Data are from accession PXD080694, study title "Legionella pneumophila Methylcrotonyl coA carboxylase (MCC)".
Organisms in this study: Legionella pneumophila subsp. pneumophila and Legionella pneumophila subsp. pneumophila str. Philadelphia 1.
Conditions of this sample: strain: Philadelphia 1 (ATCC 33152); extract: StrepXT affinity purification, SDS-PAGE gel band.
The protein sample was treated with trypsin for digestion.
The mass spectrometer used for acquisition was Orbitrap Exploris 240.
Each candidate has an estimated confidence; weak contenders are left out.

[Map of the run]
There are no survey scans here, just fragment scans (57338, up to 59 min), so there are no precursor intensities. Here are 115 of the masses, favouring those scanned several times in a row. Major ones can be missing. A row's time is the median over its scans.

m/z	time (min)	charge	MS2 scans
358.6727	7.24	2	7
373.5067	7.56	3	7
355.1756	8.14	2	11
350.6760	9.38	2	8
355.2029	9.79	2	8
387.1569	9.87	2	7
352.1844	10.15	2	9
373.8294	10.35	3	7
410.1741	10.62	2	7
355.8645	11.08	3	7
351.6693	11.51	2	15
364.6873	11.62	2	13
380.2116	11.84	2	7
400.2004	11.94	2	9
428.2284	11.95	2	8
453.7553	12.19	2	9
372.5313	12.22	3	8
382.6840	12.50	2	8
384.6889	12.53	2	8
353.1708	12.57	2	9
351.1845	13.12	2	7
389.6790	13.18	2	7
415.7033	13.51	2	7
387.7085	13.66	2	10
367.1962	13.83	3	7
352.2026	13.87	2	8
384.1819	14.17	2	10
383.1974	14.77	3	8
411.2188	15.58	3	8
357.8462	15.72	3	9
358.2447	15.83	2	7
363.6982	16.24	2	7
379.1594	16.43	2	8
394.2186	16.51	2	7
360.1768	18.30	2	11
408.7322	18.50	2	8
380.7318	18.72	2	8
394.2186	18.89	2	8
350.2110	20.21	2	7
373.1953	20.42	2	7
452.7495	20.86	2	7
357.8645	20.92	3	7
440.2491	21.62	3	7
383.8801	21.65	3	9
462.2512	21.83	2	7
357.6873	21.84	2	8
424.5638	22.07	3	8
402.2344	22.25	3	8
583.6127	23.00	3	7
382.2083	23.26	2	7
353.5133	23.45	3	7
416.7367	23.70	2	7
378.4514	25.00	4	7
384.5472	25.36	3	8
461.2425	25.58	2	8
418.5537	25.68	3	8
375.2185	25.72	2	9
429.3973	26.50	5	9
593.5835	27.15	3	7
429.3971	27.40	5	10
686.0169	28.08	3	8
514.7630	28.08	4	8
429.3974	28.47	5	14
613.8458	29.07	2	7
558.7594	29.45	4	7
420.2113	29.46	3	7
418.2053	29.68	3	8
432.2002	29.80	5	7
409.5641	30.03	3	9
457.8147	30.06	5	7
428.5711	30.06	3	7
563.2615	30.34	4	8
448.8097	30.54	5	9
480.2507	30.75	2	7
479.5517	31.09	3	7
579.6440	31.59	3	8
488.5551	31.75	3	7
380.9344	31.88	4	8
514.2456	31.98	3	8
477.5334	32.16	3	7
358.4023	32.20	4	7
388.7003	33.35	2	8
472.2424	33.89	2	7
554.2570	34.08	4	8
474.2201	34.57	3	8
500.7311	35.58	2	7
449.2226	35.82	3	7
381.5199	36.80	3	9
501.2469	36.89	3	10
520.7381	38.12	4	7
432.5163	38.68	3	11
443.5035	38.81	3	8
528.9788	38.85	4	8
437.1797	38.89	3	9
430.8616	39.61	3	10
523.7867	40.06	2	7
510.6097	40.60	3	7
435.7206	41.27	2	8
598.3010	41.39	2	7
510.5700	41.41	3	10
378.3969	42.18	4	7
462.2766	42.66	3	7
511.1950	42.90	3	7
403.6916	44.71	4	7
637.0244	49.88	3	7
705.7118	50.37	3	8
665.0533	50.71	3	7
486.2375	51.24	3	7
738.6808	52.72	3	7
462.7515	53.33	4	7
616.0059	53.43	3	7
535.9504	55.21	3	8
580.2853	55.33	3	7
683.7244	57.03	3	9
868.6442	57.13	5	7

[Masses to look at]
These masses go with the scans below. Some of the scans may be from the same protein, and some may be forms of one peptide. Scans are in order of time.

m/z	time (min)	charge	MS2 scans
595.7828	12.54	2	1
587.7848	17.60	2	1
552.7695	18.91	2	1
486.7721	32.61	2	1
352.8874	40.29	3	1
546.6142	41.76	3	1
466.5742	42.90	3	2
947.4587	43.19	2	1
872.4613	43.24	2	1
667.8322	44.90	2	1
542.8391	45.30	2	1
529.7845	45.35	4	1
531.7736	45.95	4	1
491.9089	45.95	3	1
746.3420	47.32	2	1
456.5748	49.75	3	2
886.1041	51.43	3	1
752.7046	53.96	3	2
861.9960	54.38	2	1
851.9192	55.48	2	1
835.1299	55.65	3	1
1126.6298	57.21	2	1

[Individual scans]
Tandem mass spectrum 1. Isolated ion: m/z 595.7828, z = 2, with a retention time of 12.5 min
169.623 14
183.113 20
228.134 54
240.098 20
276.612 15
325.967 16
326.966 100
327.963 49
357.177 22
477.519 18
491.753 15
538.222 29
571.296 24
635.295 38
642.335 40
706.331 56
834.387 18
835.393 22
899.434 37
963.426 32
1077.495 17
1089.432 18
Peak assignments: y5 at 635.295; y6 +A at 706.331; y7 +Q at 834.387; y8 +E at 963.426; b2 +IN at 228.134; b3 +E at 357.177; y5-CH4SO at 571.296; y6-CH4SO at 642.335; y8-CH4SO at 899.434
Rank 1: INEQANAM(+15.99)QR, almost certain

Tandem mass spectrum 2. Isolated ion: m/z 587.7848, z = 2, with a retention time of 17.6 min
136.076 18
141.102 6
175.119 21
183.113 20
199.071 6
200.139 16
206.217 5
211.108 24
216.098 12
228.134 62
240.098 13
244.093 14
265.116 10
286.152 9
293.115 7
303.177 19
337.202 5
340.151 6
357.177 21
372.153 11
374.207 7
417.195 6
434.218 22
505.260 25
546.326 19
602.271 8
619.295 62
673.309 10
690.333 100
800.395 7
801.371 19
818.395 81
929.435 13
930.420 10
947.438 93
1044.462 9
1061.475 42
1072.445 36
Against scan 1, the neutral mass is about 16.00 Da lighter. The peaks in common include scan 1's b2 and b3. Moved by the same mass: scan 1's y5 to 619.295, y6 to 690.333, y7 to 818.395, y8 to 947.438.
Peak assignments: y1 +R at 175.119; y2 +Q at 303.177; y3 +M at 434.218; y4 +A at 505.260; y5 +N at 619.295; y6 +A at 690.333; y7 +Q at 818.395; y8 +E at 947.438; y9 +N at 1061.475; b2 +IN at 228.134; b3 +E at 357.177; y2-NH3 at 286.152; y3-NH3 at 417.195; y5-NH3 at 602.271; y6-NH3 at 673.309; y7-NH3 at 801.371; y8-H2O at 929.435; y8-NH3 at 930.420; y9-NH3 at 1044.462; b2-NH3 at 211.108; b3-NH3 at 340.151; a2 at 200.139; internal-NE-CO at 216.098; internal-NE at 244.093; internal-NEQ at 372.153
Rank 1: INEQANAMQR, almost certain

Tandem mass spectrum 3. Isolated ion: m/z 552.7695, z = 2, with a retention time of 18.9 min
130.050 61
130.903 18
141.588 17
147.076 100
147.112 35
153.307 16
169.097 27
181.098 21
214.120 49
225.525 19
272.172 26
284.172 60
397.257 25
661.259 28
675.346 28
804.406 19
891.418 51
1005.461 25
Peak assignments: y1 +K at 147.112; y2 +H at 284.172; y3 +L at 397.257; y5 +YD at 675.346; y7 +SE at 891.418; y8 +N at 1005.461; b2 +VN at 214.120
Rank 1: VNSEYDLHK, almost certain

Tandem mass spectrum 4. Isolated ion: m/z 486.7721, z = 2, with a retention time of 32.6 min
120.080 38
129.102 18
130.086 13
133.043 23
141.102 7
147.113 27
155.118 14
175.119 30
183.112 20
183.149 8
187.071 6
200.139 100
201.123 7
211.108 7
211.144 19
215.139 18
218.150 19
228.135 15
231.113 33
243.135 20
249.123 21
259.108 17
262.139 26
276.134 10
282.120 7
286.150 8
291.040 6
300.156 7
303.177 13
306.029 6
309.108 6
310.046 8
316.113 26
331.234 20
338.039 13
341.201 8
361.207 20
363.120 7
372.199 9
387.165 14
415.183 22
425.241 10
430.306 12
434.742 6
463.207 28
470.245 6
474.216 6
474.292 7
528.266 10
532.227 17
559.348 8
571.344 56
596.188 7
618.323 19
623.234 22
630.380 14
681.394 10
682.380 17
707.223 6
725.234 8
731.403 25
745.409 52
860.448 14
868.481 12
Peak assignments: y1 +K at 147.113; y2 +A at 218.150; y3 +L at 331.234; y4 +V at 430.306; y5 +E at 559.348; y6 +A at 630.380; y7 +D at 745.409; b2 +NL at 228.135; y1-H2O at 129.102; y1-NH3 at 130.086; y2-NH3 at 201.123; b2-NH3 at 211.108; a2 at 200.139; internal-LDA at 300.156; internal-DAE at 316.113; internal-DAEV at 415.183
Rank 1: NLDAEVLAK, almost certain

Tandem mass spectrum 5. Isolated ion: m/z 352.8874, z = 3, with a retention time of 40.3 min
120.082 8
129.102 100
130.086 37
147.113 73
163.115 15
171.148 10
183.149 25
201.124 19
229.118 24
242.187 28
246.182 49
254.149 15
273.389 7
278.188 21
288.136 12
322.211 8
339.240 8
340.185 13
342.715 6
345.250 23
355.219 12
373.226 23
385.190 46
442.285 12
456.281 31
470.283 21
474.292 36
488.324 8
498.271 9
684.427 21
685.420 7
Peak assignments: y1 +K at 147.113; y2 +V at 246.182; y3 +V at 345.250; y4 +E at 474.292; y6 +PI at 684.427; y6^2 at 342.715; b2 +LK at 242.187; b3 +M at 373.226; b4 +P at 470.283; y1-H2O at 129.102; y1-NH3 at 130.086; y4-H2O at 456.281; b3-H2O at 355.219; a4 at 442.285; internal-EV-CO at 201.124; internal-EV at 229.118; internal-PIE at 340.185
Rank 1: LKMPIEVVK, almost certain

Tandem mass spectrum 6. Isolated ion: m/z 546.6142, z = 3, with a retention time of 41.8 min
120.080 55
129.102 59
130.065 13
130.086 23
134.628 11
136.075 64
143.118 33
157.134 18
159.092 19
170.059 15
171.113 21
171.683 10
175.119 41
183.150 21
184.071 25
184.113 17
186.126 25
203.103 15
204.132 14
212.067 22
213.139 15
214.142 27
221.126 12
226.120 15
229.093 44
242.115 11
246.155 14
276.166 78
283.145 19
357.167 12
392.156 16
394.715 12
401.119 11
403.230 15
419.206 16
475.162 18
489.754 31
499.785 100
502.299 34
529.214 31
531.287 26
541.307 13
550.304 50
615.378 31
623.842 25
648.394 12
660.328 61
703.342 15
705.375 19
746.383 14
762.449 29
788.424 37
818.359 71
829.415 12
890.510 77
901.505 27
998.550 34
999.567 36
Peak assignments: y1 +R at 175.119; y4 +ELN at 531.287; y5 +E at 660.328; y6 +K at 788.424; y6^2 at 394.715; y7 +L at 901.505; y8 +P at 998.550; y8^2 at 499.785; y9^2 +T at 550.304; y10^2 +F at 623.842; y11^2 +Y at 705.375; b2 +NN at 229.093; b3 +Y at 392.156; b8^2 at 489.754; y9-H2O^2 at 541.307; b2-NH3 at 212.067; imm(F) at 120.080; imm(Y) at 136.075
Rank 1: NNYFTPLKEELNR, almost certain

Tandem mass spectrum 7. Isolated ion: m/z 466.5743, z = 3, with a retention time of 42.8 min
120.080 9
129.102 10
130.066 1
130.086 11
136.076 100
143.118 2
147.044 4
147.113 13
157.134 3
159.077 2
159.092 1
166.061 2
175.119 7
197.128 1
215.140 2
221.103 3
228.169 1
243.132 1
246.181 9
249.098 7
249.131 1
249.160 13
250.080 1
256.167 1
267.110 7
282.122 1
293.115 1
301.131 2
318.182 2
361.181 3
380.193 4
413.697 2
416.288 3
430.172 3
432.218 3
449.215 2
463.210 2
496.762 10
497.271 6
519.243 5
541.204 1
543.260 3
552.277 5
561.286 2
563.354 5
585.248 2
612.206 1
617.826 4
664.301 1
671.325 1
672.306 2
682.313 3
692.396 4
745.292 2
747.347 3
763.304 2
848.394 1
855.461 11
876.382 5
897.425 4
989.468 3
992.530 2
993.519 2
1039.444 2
Peak assignments: y1 +K at 147.113; y2 +V at 246.181; y4 +GL at 416.288; y5 +F at 563.354; y6 +E at 692.396; y7 +Y at 855.461; y8 +H at 992.530; y8^2 at 496.762; y9^2 +E at 561.286; y10^2 +L at 617.826; b4 at 543.260; b8 at 1039.444; y1-H2O at 129.102; y1-NH3 at 130.086; y2-H2O at 228.169; y9-H2O^2 at 552.277; a2 at 249.160; internal-LE-CO at 215.140; internal-LE at 243.132; internal-EH-H2O at 249.098; internal-EH at 267.110; internal-YE at 293.115; internal-HY at 301.131; internal-FGL at 318.182; internal-LEH at 380.193; internal-EHY at 430.172; imm(F) at 120.080; imm(Y) at 136.076
Rank 1: YLEHYEFGLVK, almost certain
Apparently also in the isolation window: TAHSMGIQAIAVYSAADR/4 at m/z 466.24, with y1 at 175.119; y3 at 361.181; y4 at 432.218; b6 at 585.248; y6 at 682.313; b9 at 897.425

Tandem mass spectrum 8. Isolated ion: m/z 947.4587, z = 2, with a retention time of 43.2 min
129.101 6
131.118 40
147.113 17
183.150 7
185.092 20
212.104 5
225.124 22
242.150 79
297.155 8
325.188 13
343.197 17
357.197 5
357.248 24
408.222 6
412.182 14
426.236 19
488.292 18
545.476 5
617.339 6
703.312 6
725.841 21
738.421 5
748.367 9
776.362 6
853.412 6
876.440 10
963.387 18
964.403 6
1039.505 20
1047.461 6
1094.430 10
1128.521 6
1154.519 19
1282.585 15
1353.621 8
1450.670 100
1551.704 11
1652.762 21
Peak assignments: y1 +K at 147.113; y3 +PI at 357.248; y4 +M at 488.292; y5 +E at 617.339; y6 +M at 748.367; y7 +Q at 876.440; y8 +Y at 1039.505; y9 +D at 1154.519; y10 +Q at 1282.585; y11 +A at 1353.621; y12 +P at 1450.670; y12^2 at 725.841; y13 +T at 1551.704; y13^2 at 776.362; y14 +T at 1652.762; b2 +LQ at 242.150; b3 +T at 343.197; y1-H2O at 129.101; b2-NH3 at 225.124; b3-H2O at 325.188; b4-H2O at 426.236; b10-H2O at 1128.521; internal-PAQ at 297.155; internal-PAQD at 412.182
Rank 1: LQTTPAQDYQMEMPIK, almost certain

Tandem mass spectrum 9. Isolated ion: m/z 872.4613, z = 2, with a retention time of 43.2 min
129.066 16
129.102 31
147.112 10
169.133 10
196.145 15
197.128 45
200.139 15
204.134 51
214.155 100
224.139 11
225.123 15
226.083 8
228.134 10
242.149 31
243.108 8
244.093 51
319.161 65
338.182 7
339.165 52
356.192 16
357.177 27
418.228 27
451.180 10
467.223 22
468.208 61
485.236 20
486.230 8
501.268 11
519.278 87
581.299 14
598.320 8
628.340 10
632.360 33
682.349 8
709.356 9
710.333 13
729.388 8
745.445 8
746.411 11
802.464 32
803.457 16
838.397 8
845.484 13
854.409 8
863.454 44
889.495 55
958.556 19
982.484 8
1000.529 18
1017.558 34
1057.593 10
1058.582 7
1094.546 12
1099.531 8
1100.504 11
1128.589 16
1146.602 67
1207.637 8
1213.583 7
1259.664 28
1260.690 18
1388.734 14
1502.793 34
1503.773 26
Peak assignments: y1 +K at 147.112; y2 +G at 204.134; y3 +D at 319.161; y4 +V at 418.228; y5 +T at 519.278; y6 +I at 632.360; y7 +L at 745.445; y8 +G at 802.464; y9 +S at 889.495; y10 +Q at 1017.558; y11 +E at 1146.602; y13 +EL at 1388.734; b2 +QI at 242.149; b3 +N at 356.192; b4 +E at 485.236; b5 +L at 598.320; y1-H2O at 129.102; y5-H2O at 501.268; y10-NH3 at 1000.529; y11-H2O at 1128.589; b2-H2O at 224.139; b2-NH3 at 225.123; b3-H2O at 338.182; b3-NH3 at 339.165; b4-H2O at 467.223; b4-NH3 at 468.208; b5-NH3 at 581.299; b6-H2O at 709.356; b6-NH3 at 710.333; b7-NH3 at 838.397; b10-H2O at 1094.546; b11-H2O at 1207.637; a2 at 214.155; precursor-H2O^2 at 863.454; internal-IN-CO at 200.139; internal-NE-H2O at 226.083; internal-IN at 228.134; internal-NE at 244.093; internal-INE at 357.177
Rank 1: QINELEQSGLITVDGK, almost certain

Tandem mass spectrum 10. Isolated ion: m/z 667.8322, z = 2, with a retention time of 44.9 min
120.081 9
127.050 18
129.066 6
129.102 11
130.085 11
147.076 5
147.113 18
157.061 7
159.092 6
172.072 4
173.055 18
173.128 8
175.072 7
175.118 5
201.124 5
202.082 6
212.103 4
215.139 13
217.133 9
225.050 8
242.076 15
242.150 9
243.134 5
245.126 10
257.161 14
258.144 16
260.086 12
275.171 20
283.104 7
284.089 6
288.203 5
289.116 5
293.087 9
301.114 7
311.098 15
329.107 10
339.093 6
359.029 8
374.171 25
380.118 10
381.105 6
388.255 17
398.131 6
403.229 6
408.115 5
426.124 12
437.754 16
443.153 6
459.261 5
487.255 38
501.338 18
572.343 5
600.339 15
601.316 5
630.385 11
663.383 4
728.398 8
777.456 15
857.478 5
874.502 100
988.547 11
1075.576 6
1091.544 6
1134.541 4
Peak assignments: y1 +K at 147.113; y2 +Q at 275.171; y3 +I at 388.255; y4 +L at 501.338; y5 +E at 630.385; y6 +F at 777.456; y7 +P at 874.502; y7^2 at 437.754; y8 +N at 988.547; y9 +S at 1075.576; b2 +GD at 173.055; b3 +S at 260.086; y1-H2O at 129.102; y1-NH3 at 130.085; y2-H2O at 257.161; y2-NH3 at 258.144; y7-NH3 at 857.478; b3-H2O at 242.076; b4-H2O at 329.107; b5-H2O at 443.153; internal-SS-CO at 147.076; internal-SS-H2O at 157.061; internal-SS at 175.072; internal-SN at 202.082; internal-NP at 212.103; internal-EL-CO at 215.139; internal-PF-CO at 217.133; internal-IQ at 242.150; internal-EL at 243.134; internal-PF at 245.126; internal-SSN at 289.116; internal-PFE at 374.171; internal-PFEL at 487.255; internal-PFELI at 600.339; internal-PFELIQ at 728.398; imm(F) at 120.081
Rank 1: GDSSNPFELIQK, almost certain

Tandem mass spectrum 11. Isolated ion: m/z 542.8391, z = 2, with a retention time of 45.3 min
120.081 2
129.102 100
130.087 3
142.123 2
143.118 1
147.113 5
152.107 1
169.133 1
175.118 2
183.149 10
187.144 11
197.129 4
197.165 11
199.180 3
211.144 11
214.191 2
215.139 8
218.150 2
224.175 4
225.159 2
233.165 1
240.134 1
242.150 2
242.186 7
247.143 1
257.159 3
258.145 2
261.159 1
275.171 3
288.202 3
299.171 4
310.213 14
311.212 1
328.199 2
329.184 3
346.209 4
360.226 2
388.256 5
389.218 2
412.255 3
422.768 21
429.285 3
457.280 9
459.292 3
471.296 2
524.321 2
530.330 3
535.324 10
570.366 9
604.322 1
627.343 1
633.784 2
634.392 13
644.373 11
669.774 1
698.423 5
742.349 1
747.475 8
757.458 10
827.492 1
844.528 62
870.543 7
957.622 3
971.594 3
Peak assignments: y1 +K at 147.113; y2 +A at 218.150; y3 +Q at 346.209; y4 +I at 459.292; y5 +A at 530.330; y6 +N at 644.373; y7 +L at 757.458; y8 +I at 870.543; y9 +T at 971.594; b2 +LT at 215.139; y1-H2O at 129.102; y1-NH3 at 130.087; y3-H2O at 328.199; y3-NH3 at 329.184; y5-NH3^2 at 257.159; y6-NH3 at 627.343; b2-H2O at 197.129; b3-H2O at 310.213; a2 at 187.144; internal-LNA at 299.171; internal-ILNA at 412.255
Rank 1: LTILNAIQAK, almost certain

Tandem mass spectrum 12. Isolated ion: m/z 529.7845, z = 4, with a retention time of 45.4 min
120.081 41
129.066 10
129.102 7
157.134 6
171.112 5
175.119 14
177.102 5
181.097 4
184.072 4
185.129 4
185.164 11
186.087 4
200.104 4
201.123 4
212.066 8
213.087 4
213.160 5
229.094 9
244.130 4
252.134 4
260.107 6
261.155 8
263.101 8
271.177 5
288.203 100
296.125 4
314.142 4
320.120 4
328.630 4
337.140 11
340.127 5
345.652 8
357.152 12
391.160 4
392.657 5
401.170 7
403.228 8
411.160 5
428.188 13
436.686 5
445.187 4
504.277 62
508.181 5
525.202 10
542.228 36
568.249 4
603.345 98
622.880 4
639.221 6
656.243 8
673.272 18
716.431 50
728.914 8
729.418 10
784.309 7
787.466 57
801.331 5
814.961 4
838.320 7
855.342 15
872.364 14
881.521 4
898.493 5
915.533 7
Peak assignments: y2 +NK at 261.155; y8 at 881.521; y11^2 +LHL at 622.880; y13^2 +PD at 728.914; y15^2 +TA at 814.961; b2 +AG at 129.066; b4 +FD at 391.160; b9 at 872.364; y1-H2O at 129.102; y2-NH3 at 244.130; imm(F) at 120.081; y13^2 isotope at 729.418
Rank 1: AGFDPTAPDLHLGHTVLLNK, highly likely
Apparently also in the isolation window: NNQANMQALVTDLR/3 at m/z 529.93, with y1 at 175.119; b2 at 229.094; y2 at 288.203; b3 at 357.152; y3 at 403.228; b4 at 428.188; y4 at 504.277; b5 at 542.228; y5 at 603.345; b6 at 673.272; y6 at 716.431; y7 at 787.466; b7 at 801.331

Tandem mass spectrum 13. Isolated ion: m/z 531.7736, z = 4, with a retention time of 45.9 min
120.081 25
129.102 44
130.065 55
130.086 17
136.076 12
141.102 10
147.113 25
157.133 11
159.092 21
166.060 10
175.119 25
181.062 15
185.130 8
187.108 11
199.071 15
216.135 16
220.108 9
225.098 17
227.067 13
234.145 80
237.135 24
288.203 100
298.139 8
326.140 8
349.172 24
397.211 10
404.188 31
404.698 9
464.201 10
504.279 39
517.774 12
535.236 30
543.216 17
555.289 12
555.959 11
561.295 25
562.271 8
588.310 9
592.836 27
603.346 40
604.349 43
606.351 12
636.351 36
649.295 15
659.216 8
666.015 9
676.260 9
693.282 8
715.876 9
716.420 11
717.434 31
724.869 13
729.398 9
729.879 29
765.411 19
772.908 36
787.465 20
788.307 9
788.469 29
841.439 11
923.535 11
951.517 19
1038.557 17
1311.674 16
Peak assignments: y1 +K at 147.113; y2 +S at 234.145; y3 +D at 349.172; y4 +D at 464.201; y5 +A at 535.236; y11^2 at 592.836; y12^2 +S at 636.351; y13^2 +W at 729.398; y14^2 +S at 772.908; y15^2 +H at 841.439; y15^3 at 561.295; y1-H2O at 129.102; y1-NH3 at 130.086; y2-H2O at 216.135; b2-H2O at 227.067; b6-H2O at 649.295; b13-H2O^2 at 729.879; imm(W) at 159.092
Rank 1: EDVVHSWSGIRPLLADDSK, almost certain

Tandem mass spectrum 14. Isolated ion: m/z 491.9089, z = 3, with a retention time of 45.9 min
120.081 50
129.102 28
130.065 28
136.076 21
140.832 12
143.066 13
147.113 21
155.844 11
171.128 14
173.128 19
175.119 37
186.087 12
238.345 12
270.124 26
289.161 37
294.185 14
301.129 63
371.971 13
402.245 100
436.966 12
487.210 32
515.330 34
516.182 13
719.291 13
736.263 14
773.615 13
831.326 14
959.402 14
Peak assignments: y1 +R at 175.119; y2 +N at 289.161; y3 +L at 402.245; y4 +L at 515.330; b2 +YH at 301.129; b3 +W at 487.210; imm(Y) at 136.076
Rank 1: YHWLDDELLNR, almost certain

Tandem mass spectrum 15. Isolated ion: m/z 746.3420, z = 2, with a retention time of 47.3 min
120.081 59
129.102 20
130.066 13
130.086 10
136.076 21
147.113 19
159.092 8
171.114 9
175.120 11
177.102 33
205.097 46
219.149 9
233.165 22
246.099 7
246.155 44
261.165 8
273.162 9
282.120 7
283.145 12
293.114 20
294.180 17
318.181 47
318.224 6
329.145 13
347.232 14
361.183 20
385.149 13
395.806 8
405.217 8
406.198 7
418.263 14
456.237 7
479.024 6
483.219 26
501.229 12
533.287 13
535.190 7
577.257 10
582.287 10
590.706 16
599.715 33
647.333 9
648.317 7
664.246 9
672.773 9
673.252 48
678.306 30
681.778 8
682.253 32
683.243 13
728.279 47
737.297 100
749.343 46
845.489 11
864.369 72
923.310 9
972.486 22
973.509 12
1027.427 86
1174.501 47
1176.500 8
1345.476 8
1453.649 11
Peak assignments: y1 +R at 175.120; y2 +A at 246.155; y3 +D at 361.183; y5 +TD at 577.257; y6 +T at 678.306; y7 +A at 749.343; y8 +D at 864.369; y9 +Y at 1027.427; y10 +F at 1174.501; b2 +GF at 205.097; b3 +L at 318.181; a2 at 177.102; imm(F) at 120.081; imm(Y) at 136.076
Rank 1: GFLFYDATTDDAR, almost certain

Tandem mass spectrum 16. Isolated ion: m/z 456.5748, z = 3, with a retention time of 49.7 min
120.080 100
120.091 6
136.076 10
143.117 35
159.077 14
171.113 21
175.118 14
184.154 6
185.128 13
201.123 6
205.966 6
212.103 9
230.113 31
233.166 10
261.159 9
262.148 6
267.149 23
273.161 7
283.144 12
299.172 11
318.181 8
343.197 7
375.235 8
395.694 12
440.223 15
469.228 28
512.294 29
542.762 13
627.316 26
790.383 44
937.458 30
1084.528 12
Peak assignments: y1 +R at 175.118; y2 +S at 262.148; y3 +L at 375.235; y4 +H at 512.294; y5 +D at 627.316; y6 +Y at 790.383; y6^2 at 395.694; y7 +F at 937.458; y7^2 at 469.228; y8 +F at 1084.528; y8^2 at 542.762; b2 +LG at 171.113; a2 at 143.117; internal-LS at 201.123; internal-LF-CO at 233.166; internal-LF at 261.159; internal-GLF at 318.181; imm(F) at 120.080; imm(Y) at 136.076
Rank 1: LGLFFYDHLSR, almost certain

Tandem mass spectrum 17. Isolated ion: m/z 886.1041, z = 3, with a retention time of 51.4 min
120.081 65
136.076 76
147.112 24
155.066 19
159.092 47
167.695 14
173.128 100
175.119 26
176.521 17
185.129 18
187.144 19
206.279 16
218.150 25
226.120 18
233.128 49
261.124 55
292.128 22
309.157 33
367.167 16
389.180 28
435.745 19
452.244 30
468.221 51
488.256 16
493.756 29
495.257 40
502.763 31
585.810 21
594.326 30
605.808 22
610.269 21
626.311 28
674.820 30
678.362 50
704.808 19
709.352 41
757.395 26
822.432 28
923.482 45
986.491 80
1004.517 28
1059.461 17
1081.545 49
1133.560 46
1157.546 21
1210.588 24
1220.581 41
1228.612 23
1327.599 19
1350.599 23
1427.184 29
Peak assignments: y1 +K at 147.112; y2 +A at 218.150; y4 +NY at 495.257; y5 +V at 594.326; y6 +Y at 757.395; y8 +TQ at 986.491; y8^2 at 493.756; y9 +F at 1133.560; y10 +S at 1220.581; b3 +TQH at 367.167; b4 +T at 468.221; b6 +PL at 678.362; b9^2 +PGA at 452.244; b10 +T at 1004.517; b10^2 at 502.763; b12-H2O^2 at 585.810; b14-NH3^2 at 709.352; b22-NH3^2 at 1210.588; internal-LA at 185.129; internal-PGA at 226.120; internal-QY at 292.128; imm(F) at 120.081; imm(Y) at 136.076
Rank 1: TQHTPLPGATLADMSFTQYVNYAK selected as M+2, almost certain

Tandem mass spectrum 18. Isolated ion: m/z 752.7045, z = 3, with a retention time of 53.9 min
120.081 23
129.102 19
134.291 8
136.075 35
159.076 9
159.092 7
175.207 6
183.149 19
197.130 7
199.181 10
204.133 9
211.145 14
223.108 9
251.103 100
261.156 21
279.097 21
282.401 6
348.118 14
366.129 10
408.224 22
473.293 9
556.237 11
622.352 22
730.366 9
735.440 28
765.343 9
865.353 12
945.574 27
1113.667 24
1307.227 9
Peak assignments: y2 +GK at 204.133; y3 +G at 261.156; y4 +F at 408.224; y6 +TI at 622.352; y7 +I at 735.440; y9 +PI at 945.574; y9^2 at 473.293; y11 +PA at 1113.667; b2 +DY at 279.097; b3 +S at 366.129; y1-H2O at 129.102; b3-H2O at 348.118; a2 at 251.103; internal-PI-CO at 183.149; internal-PI at 211.145; imm(F) at 120.081; imm(Y) at 136.075
Rank 1: DYSYEFNHSPAPIITIFGGK, highly likely

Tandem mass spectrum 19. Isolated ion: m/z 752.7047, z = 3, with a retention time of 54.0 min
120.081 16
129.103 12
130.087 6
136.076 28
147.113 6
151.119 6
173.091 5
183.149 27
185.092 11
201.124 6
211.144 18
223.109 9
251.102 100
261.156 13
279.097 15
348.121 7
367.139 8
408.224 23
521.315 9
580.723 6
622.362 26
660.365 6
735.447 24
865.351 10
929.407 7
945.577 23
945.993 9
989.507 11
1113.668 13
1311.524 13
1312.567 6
Same precursor as scan 18 and at about the same time. Recurring here: scan 18's b2, y3, y4, y6, y7, y9 and y11.
Peak assignments: y1 +K at 147.113; y3 +GG at 261.156; y4 +F at 408.224; y5 +I at 521.315; y6 +T at 622.362; y7 +I at 735.447; y9 +PI at 945.577; y11 +PA at 1113.668; y17^2 at 945.993; y18^2 +S at 989.507; b2 +DY at 279.097; b11 at 1311.524; y1-H2O at 129.103; y1-NH3 at 130.087; b3-H2O at 348.121; a2 at 251.102; internal-PI-CO at 183.149; internal-SP at 185.092; internal-PI at 211.144; imm(F) at 120.081; imm(Y) at 136.076
Rank 1: DYSYEFNHSPAPIITIFGGK, almost certain

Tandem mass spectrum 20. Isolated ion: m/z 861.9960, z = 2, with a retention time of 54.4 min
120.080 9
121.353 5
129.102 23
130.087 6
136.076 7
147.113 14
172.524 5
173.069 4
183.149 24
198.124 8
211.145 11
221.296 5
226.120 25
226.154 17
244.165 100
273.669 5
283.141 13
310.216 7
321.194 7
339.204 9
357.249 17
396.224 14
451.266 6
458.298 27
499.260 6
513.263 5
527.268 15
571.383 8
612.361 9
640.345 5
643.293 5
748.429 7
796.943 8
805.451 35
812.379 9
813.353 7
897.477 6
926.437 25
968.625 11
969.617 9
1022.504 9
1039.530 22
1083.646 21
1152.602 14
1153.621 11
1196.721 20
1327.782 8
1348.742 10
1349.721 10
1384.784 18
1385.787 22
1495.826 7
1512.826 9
Peak assignments: y1 +K at 147.113; y2 +P at 244.165; y3 +L at 357.249; y4 +T at 458.298; y5 +I at 571.383; y9 at 968.625; y10 +D at 1083.646; y11 +I at 1196.721; y12 +M at 1327.782; y13 +G at 1384.784; y14 +Q at 1512.826; y15^2 +P at 805.451; b2 +LP at 211.145; b3 +Q at 339.204; b4 +G at 396.224; b5 +M at 527.268; b6 +I at 640.345; b9 +DGN at 926.437; b10 +L at 1039.530; b11 +L at 1152.602; y1-H2O at 129.102; y1-NH3 at 130.087; y2-H2O at 226.154; y14-NH3 at 1495.826; y15-NH3^2 at 796.943; b3-H2O at 321.194; b10-NH3 at 1022.504; b13-H2O at 1348.742; b13-NH3 at 1349.721; a2 at 183.149; internal-PQ-CO at 198.124; internal-PQ at 226.120; internal-PQG at 283.141; y13 isotope at 1385.787
Rank 1: LPQGMIDGNLLITLPK, almost certain

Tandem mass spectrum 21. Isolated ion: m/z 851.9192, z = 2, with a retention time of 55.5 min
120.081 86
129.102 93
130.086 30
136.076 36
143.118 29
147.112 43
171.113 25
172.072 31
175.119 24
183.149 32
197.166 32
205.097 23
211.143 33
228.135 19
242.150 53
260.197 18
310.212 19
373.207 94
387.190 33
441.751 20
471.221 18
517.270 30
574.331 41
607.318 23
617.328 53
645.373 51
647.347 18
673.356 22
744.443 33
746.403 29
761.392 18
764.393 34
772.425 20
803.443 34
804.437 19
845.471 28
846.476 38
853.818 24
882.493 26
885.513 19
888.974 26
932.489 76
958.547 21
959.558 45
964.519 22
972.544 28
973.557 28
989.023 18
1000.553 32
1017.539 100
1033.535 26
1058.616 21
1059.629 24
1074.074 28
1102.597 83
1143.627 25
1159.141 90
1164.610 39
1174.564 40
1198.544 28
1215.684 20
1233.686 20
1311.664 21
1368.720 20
Peak assignments: y1 +K at 147.112; y3 +PE at 373.207; y5 +PF at 617.328; y6 +F at 764.393; y8 +TV at 964.519; b2 +FG at 205.097; y1-H2O at 129.102; y1-NH3 at 130.086; imm(F) at 120.081
Rank 1: FGMGFAQTVFPFPEK, highly likely

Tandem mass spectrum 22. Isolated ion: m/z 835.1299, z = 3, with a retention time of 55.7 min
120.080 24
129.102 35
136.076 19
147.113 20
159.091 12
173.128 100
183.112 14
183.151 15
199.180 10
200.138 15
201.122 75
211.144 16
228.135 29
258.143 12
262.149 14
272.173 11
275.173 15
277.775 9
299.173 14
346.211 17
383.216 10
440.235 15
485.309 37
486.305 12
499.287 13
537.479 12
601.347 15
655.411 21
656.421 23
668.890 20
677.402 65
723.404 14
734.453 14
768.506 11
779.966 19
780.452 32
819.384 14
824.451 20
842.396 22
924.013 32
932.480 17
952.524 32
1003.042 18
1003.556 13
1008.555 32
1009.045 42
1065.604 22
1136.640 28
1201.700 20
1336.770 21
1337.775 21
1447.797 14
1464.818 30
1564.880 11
Peak assignments: y1 +K at 147.113; y2 +Q at 275.173; y4 +PI at 485.309; y6 +HT at 723.404; y7 +T at 824.451; y9 +QL at 1065.604; y10 +A at 1136.640; y12 +SI at 1336.770; y12^2 at 668.890; y13 +Q at 1464.818; y16^2 +PWV at 924.013; y17^2 +G at 952.524; y18^2 +T at 1003.042; b2 +SI at 201.122; b5 +INA at 499.287; y1-H2O at 129.102; y2-NH3 at 258.143; y13-NH3 at 1447.797; b2-H2O at 183.112; a2 at 173.128; internal-PI-CO at 183.151; internal-IN-CO at 200.138; internal-PI at 211.144; internal-IN at 228.135; internal-INA at 299.173; imm(W) at 159.091; y12 isotope at 1337.775
Rank 1: SIINATGPWVQSIAQLTHTPIQK, almost certain

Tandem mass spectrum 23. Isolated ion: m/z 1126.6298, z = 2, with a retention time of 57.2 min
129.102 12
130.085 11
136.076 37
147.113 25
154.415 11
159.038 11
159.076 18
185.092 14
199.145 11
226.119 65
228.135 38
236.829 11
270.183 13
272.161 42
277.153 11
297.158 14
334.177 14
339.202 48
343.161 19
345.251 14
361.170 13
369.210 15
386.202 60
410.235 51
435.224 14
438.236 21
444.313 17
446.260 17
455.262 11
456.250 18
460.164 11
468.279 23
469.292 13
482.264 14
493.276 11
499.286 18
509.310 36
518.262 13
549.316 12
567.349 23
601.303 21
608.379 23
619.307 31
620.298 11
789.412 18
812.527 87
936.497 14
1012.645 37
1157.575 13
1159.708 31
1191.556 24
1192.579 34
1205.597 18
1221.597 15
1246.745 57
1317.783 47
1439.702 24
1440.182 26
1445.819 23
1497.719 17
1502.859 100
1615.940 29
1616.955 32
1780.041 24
Peak assignments: y1 +K at 147.113; y3 +VV at 345.251; y4 +V at 444.313; y8 at 812.527; y10 +SL at 1012.645; y11 +F at 1159.708; y12 +S at 1246.745; y13 +A at 1317.783; y14 +Q at 1445.819; y15 +G at 1502.859; y16 +L at 1615.940; b4 at 361.170; y1-H2O at 129.102; y1-NH3 at 130.085; b2-H2O at 185.092; b4-H2O at 343.161; b5-H2O at 456.250; b6-H2O at 619.307; b8-H2O at 789.412; internal-AVV at 270.183; internal-TGL at 272.161; internal-GLY at 334.177; internal-TGLY at 435.224; internal-PSLAV at 468.279; internal-PSLAVV at 567.349; imm(Y) at 136.076; y16 isotope at 1616.955
Rank 1: TTTGLYLGQASFSLPSLAVVVK, almost certain

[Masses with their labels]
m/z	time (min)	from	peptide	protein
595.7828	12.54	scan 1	INEQANAM(+15.99)QR	Probable membrane protein YdgA-like (Q5ZY32)
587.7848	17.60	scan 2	INEQANAMQR	Probable membrane protein YdgA-like (Q5ZY32)
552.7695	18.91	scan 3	VNSEYDLHK	Probable membrane protein YdgA-like (Q5ZY32)
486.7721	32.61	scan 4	NLDAEVLAK	Probable membrane protein YdgA-like (Q5ZY32)
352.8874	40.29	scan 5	LKMPIEVVK	Probable membrane protein YdgA-like (Q5ZY32)
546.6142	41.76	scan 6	NNYFTPLKEELNR	glpD
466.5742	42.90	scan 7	YLEHYEFGLVK	glpD
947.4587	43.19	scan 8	LQTTPAQDYQMEMPIK	Probable membrane protein YdgA-like (Q5ZY32)
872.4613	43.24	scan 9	QINELEQSGLITVDGK	Probable membrane protein YdgA-like (Q5ZY32)
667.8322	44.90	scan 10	GDSSNPFELIQK	Probable membrane protein YdgA-like (Q5ZY32)
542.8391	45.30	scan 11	LTILNAIQAK	glpD
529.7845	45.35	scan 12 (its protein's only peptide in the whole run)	AGFDPTAPDLHLGHTVLLNK	tyrS (rests on one peptide)
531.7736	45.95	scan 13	EDVVHSWSGIRPLLADDSK	glpD
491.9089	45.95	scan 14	YHWLDDELLNR	glpD
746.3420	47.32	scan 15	GFLFYDATTDDAR	glpD
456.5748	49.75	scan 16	LGLFFYDHLSR	glpD
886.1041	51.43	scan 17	TQHTPLPGATLADMSFTQYVNYAK selected as M+2	glpD
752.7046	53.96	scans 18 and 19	DYSYEFNHSPAPIITIFGGK	glpD
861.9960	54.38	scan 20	LPQGMIDGNLLITLPK	Probable membrane protein YdgA-like (Q5ZY32)
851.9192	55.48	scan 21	FGMGFAQTVFPFPEK	Probable membrane protein YdgA-like (Q5ZY32)
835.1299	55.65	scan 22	SIINATGPWVQSIAQLTHTPIQK	glpD
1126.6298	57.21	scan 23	TTTGLYLGQASFSLPSLAVVVK	Probable membrane protein YdgA-like (Q5ZY32)

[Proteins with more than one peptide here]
- Scans 1, 2, 3, 4, 5, 8, 9, 10, 20, 21 and 23: 10 peptides of Probable membrane protein YdgA-like (lpg0541, Q5ZY32). These scans cover residues 88-103, 118-132, 223-253, 305-323, 359-386, 393-401 and 451-466 of its 494 residues.
- Scans 6, 7, 11, 13, 14, 15, 16, 17, 18, 19 and 22: 10 peptides of Glycerol-3-phosphate dehydrogenase (glpD, Q5ZVM7). These scans cover residues 56-66, 104-114, 130-165, 205-227, 309-327, 335-354, 381-404 and 407-417 of its 506 residues.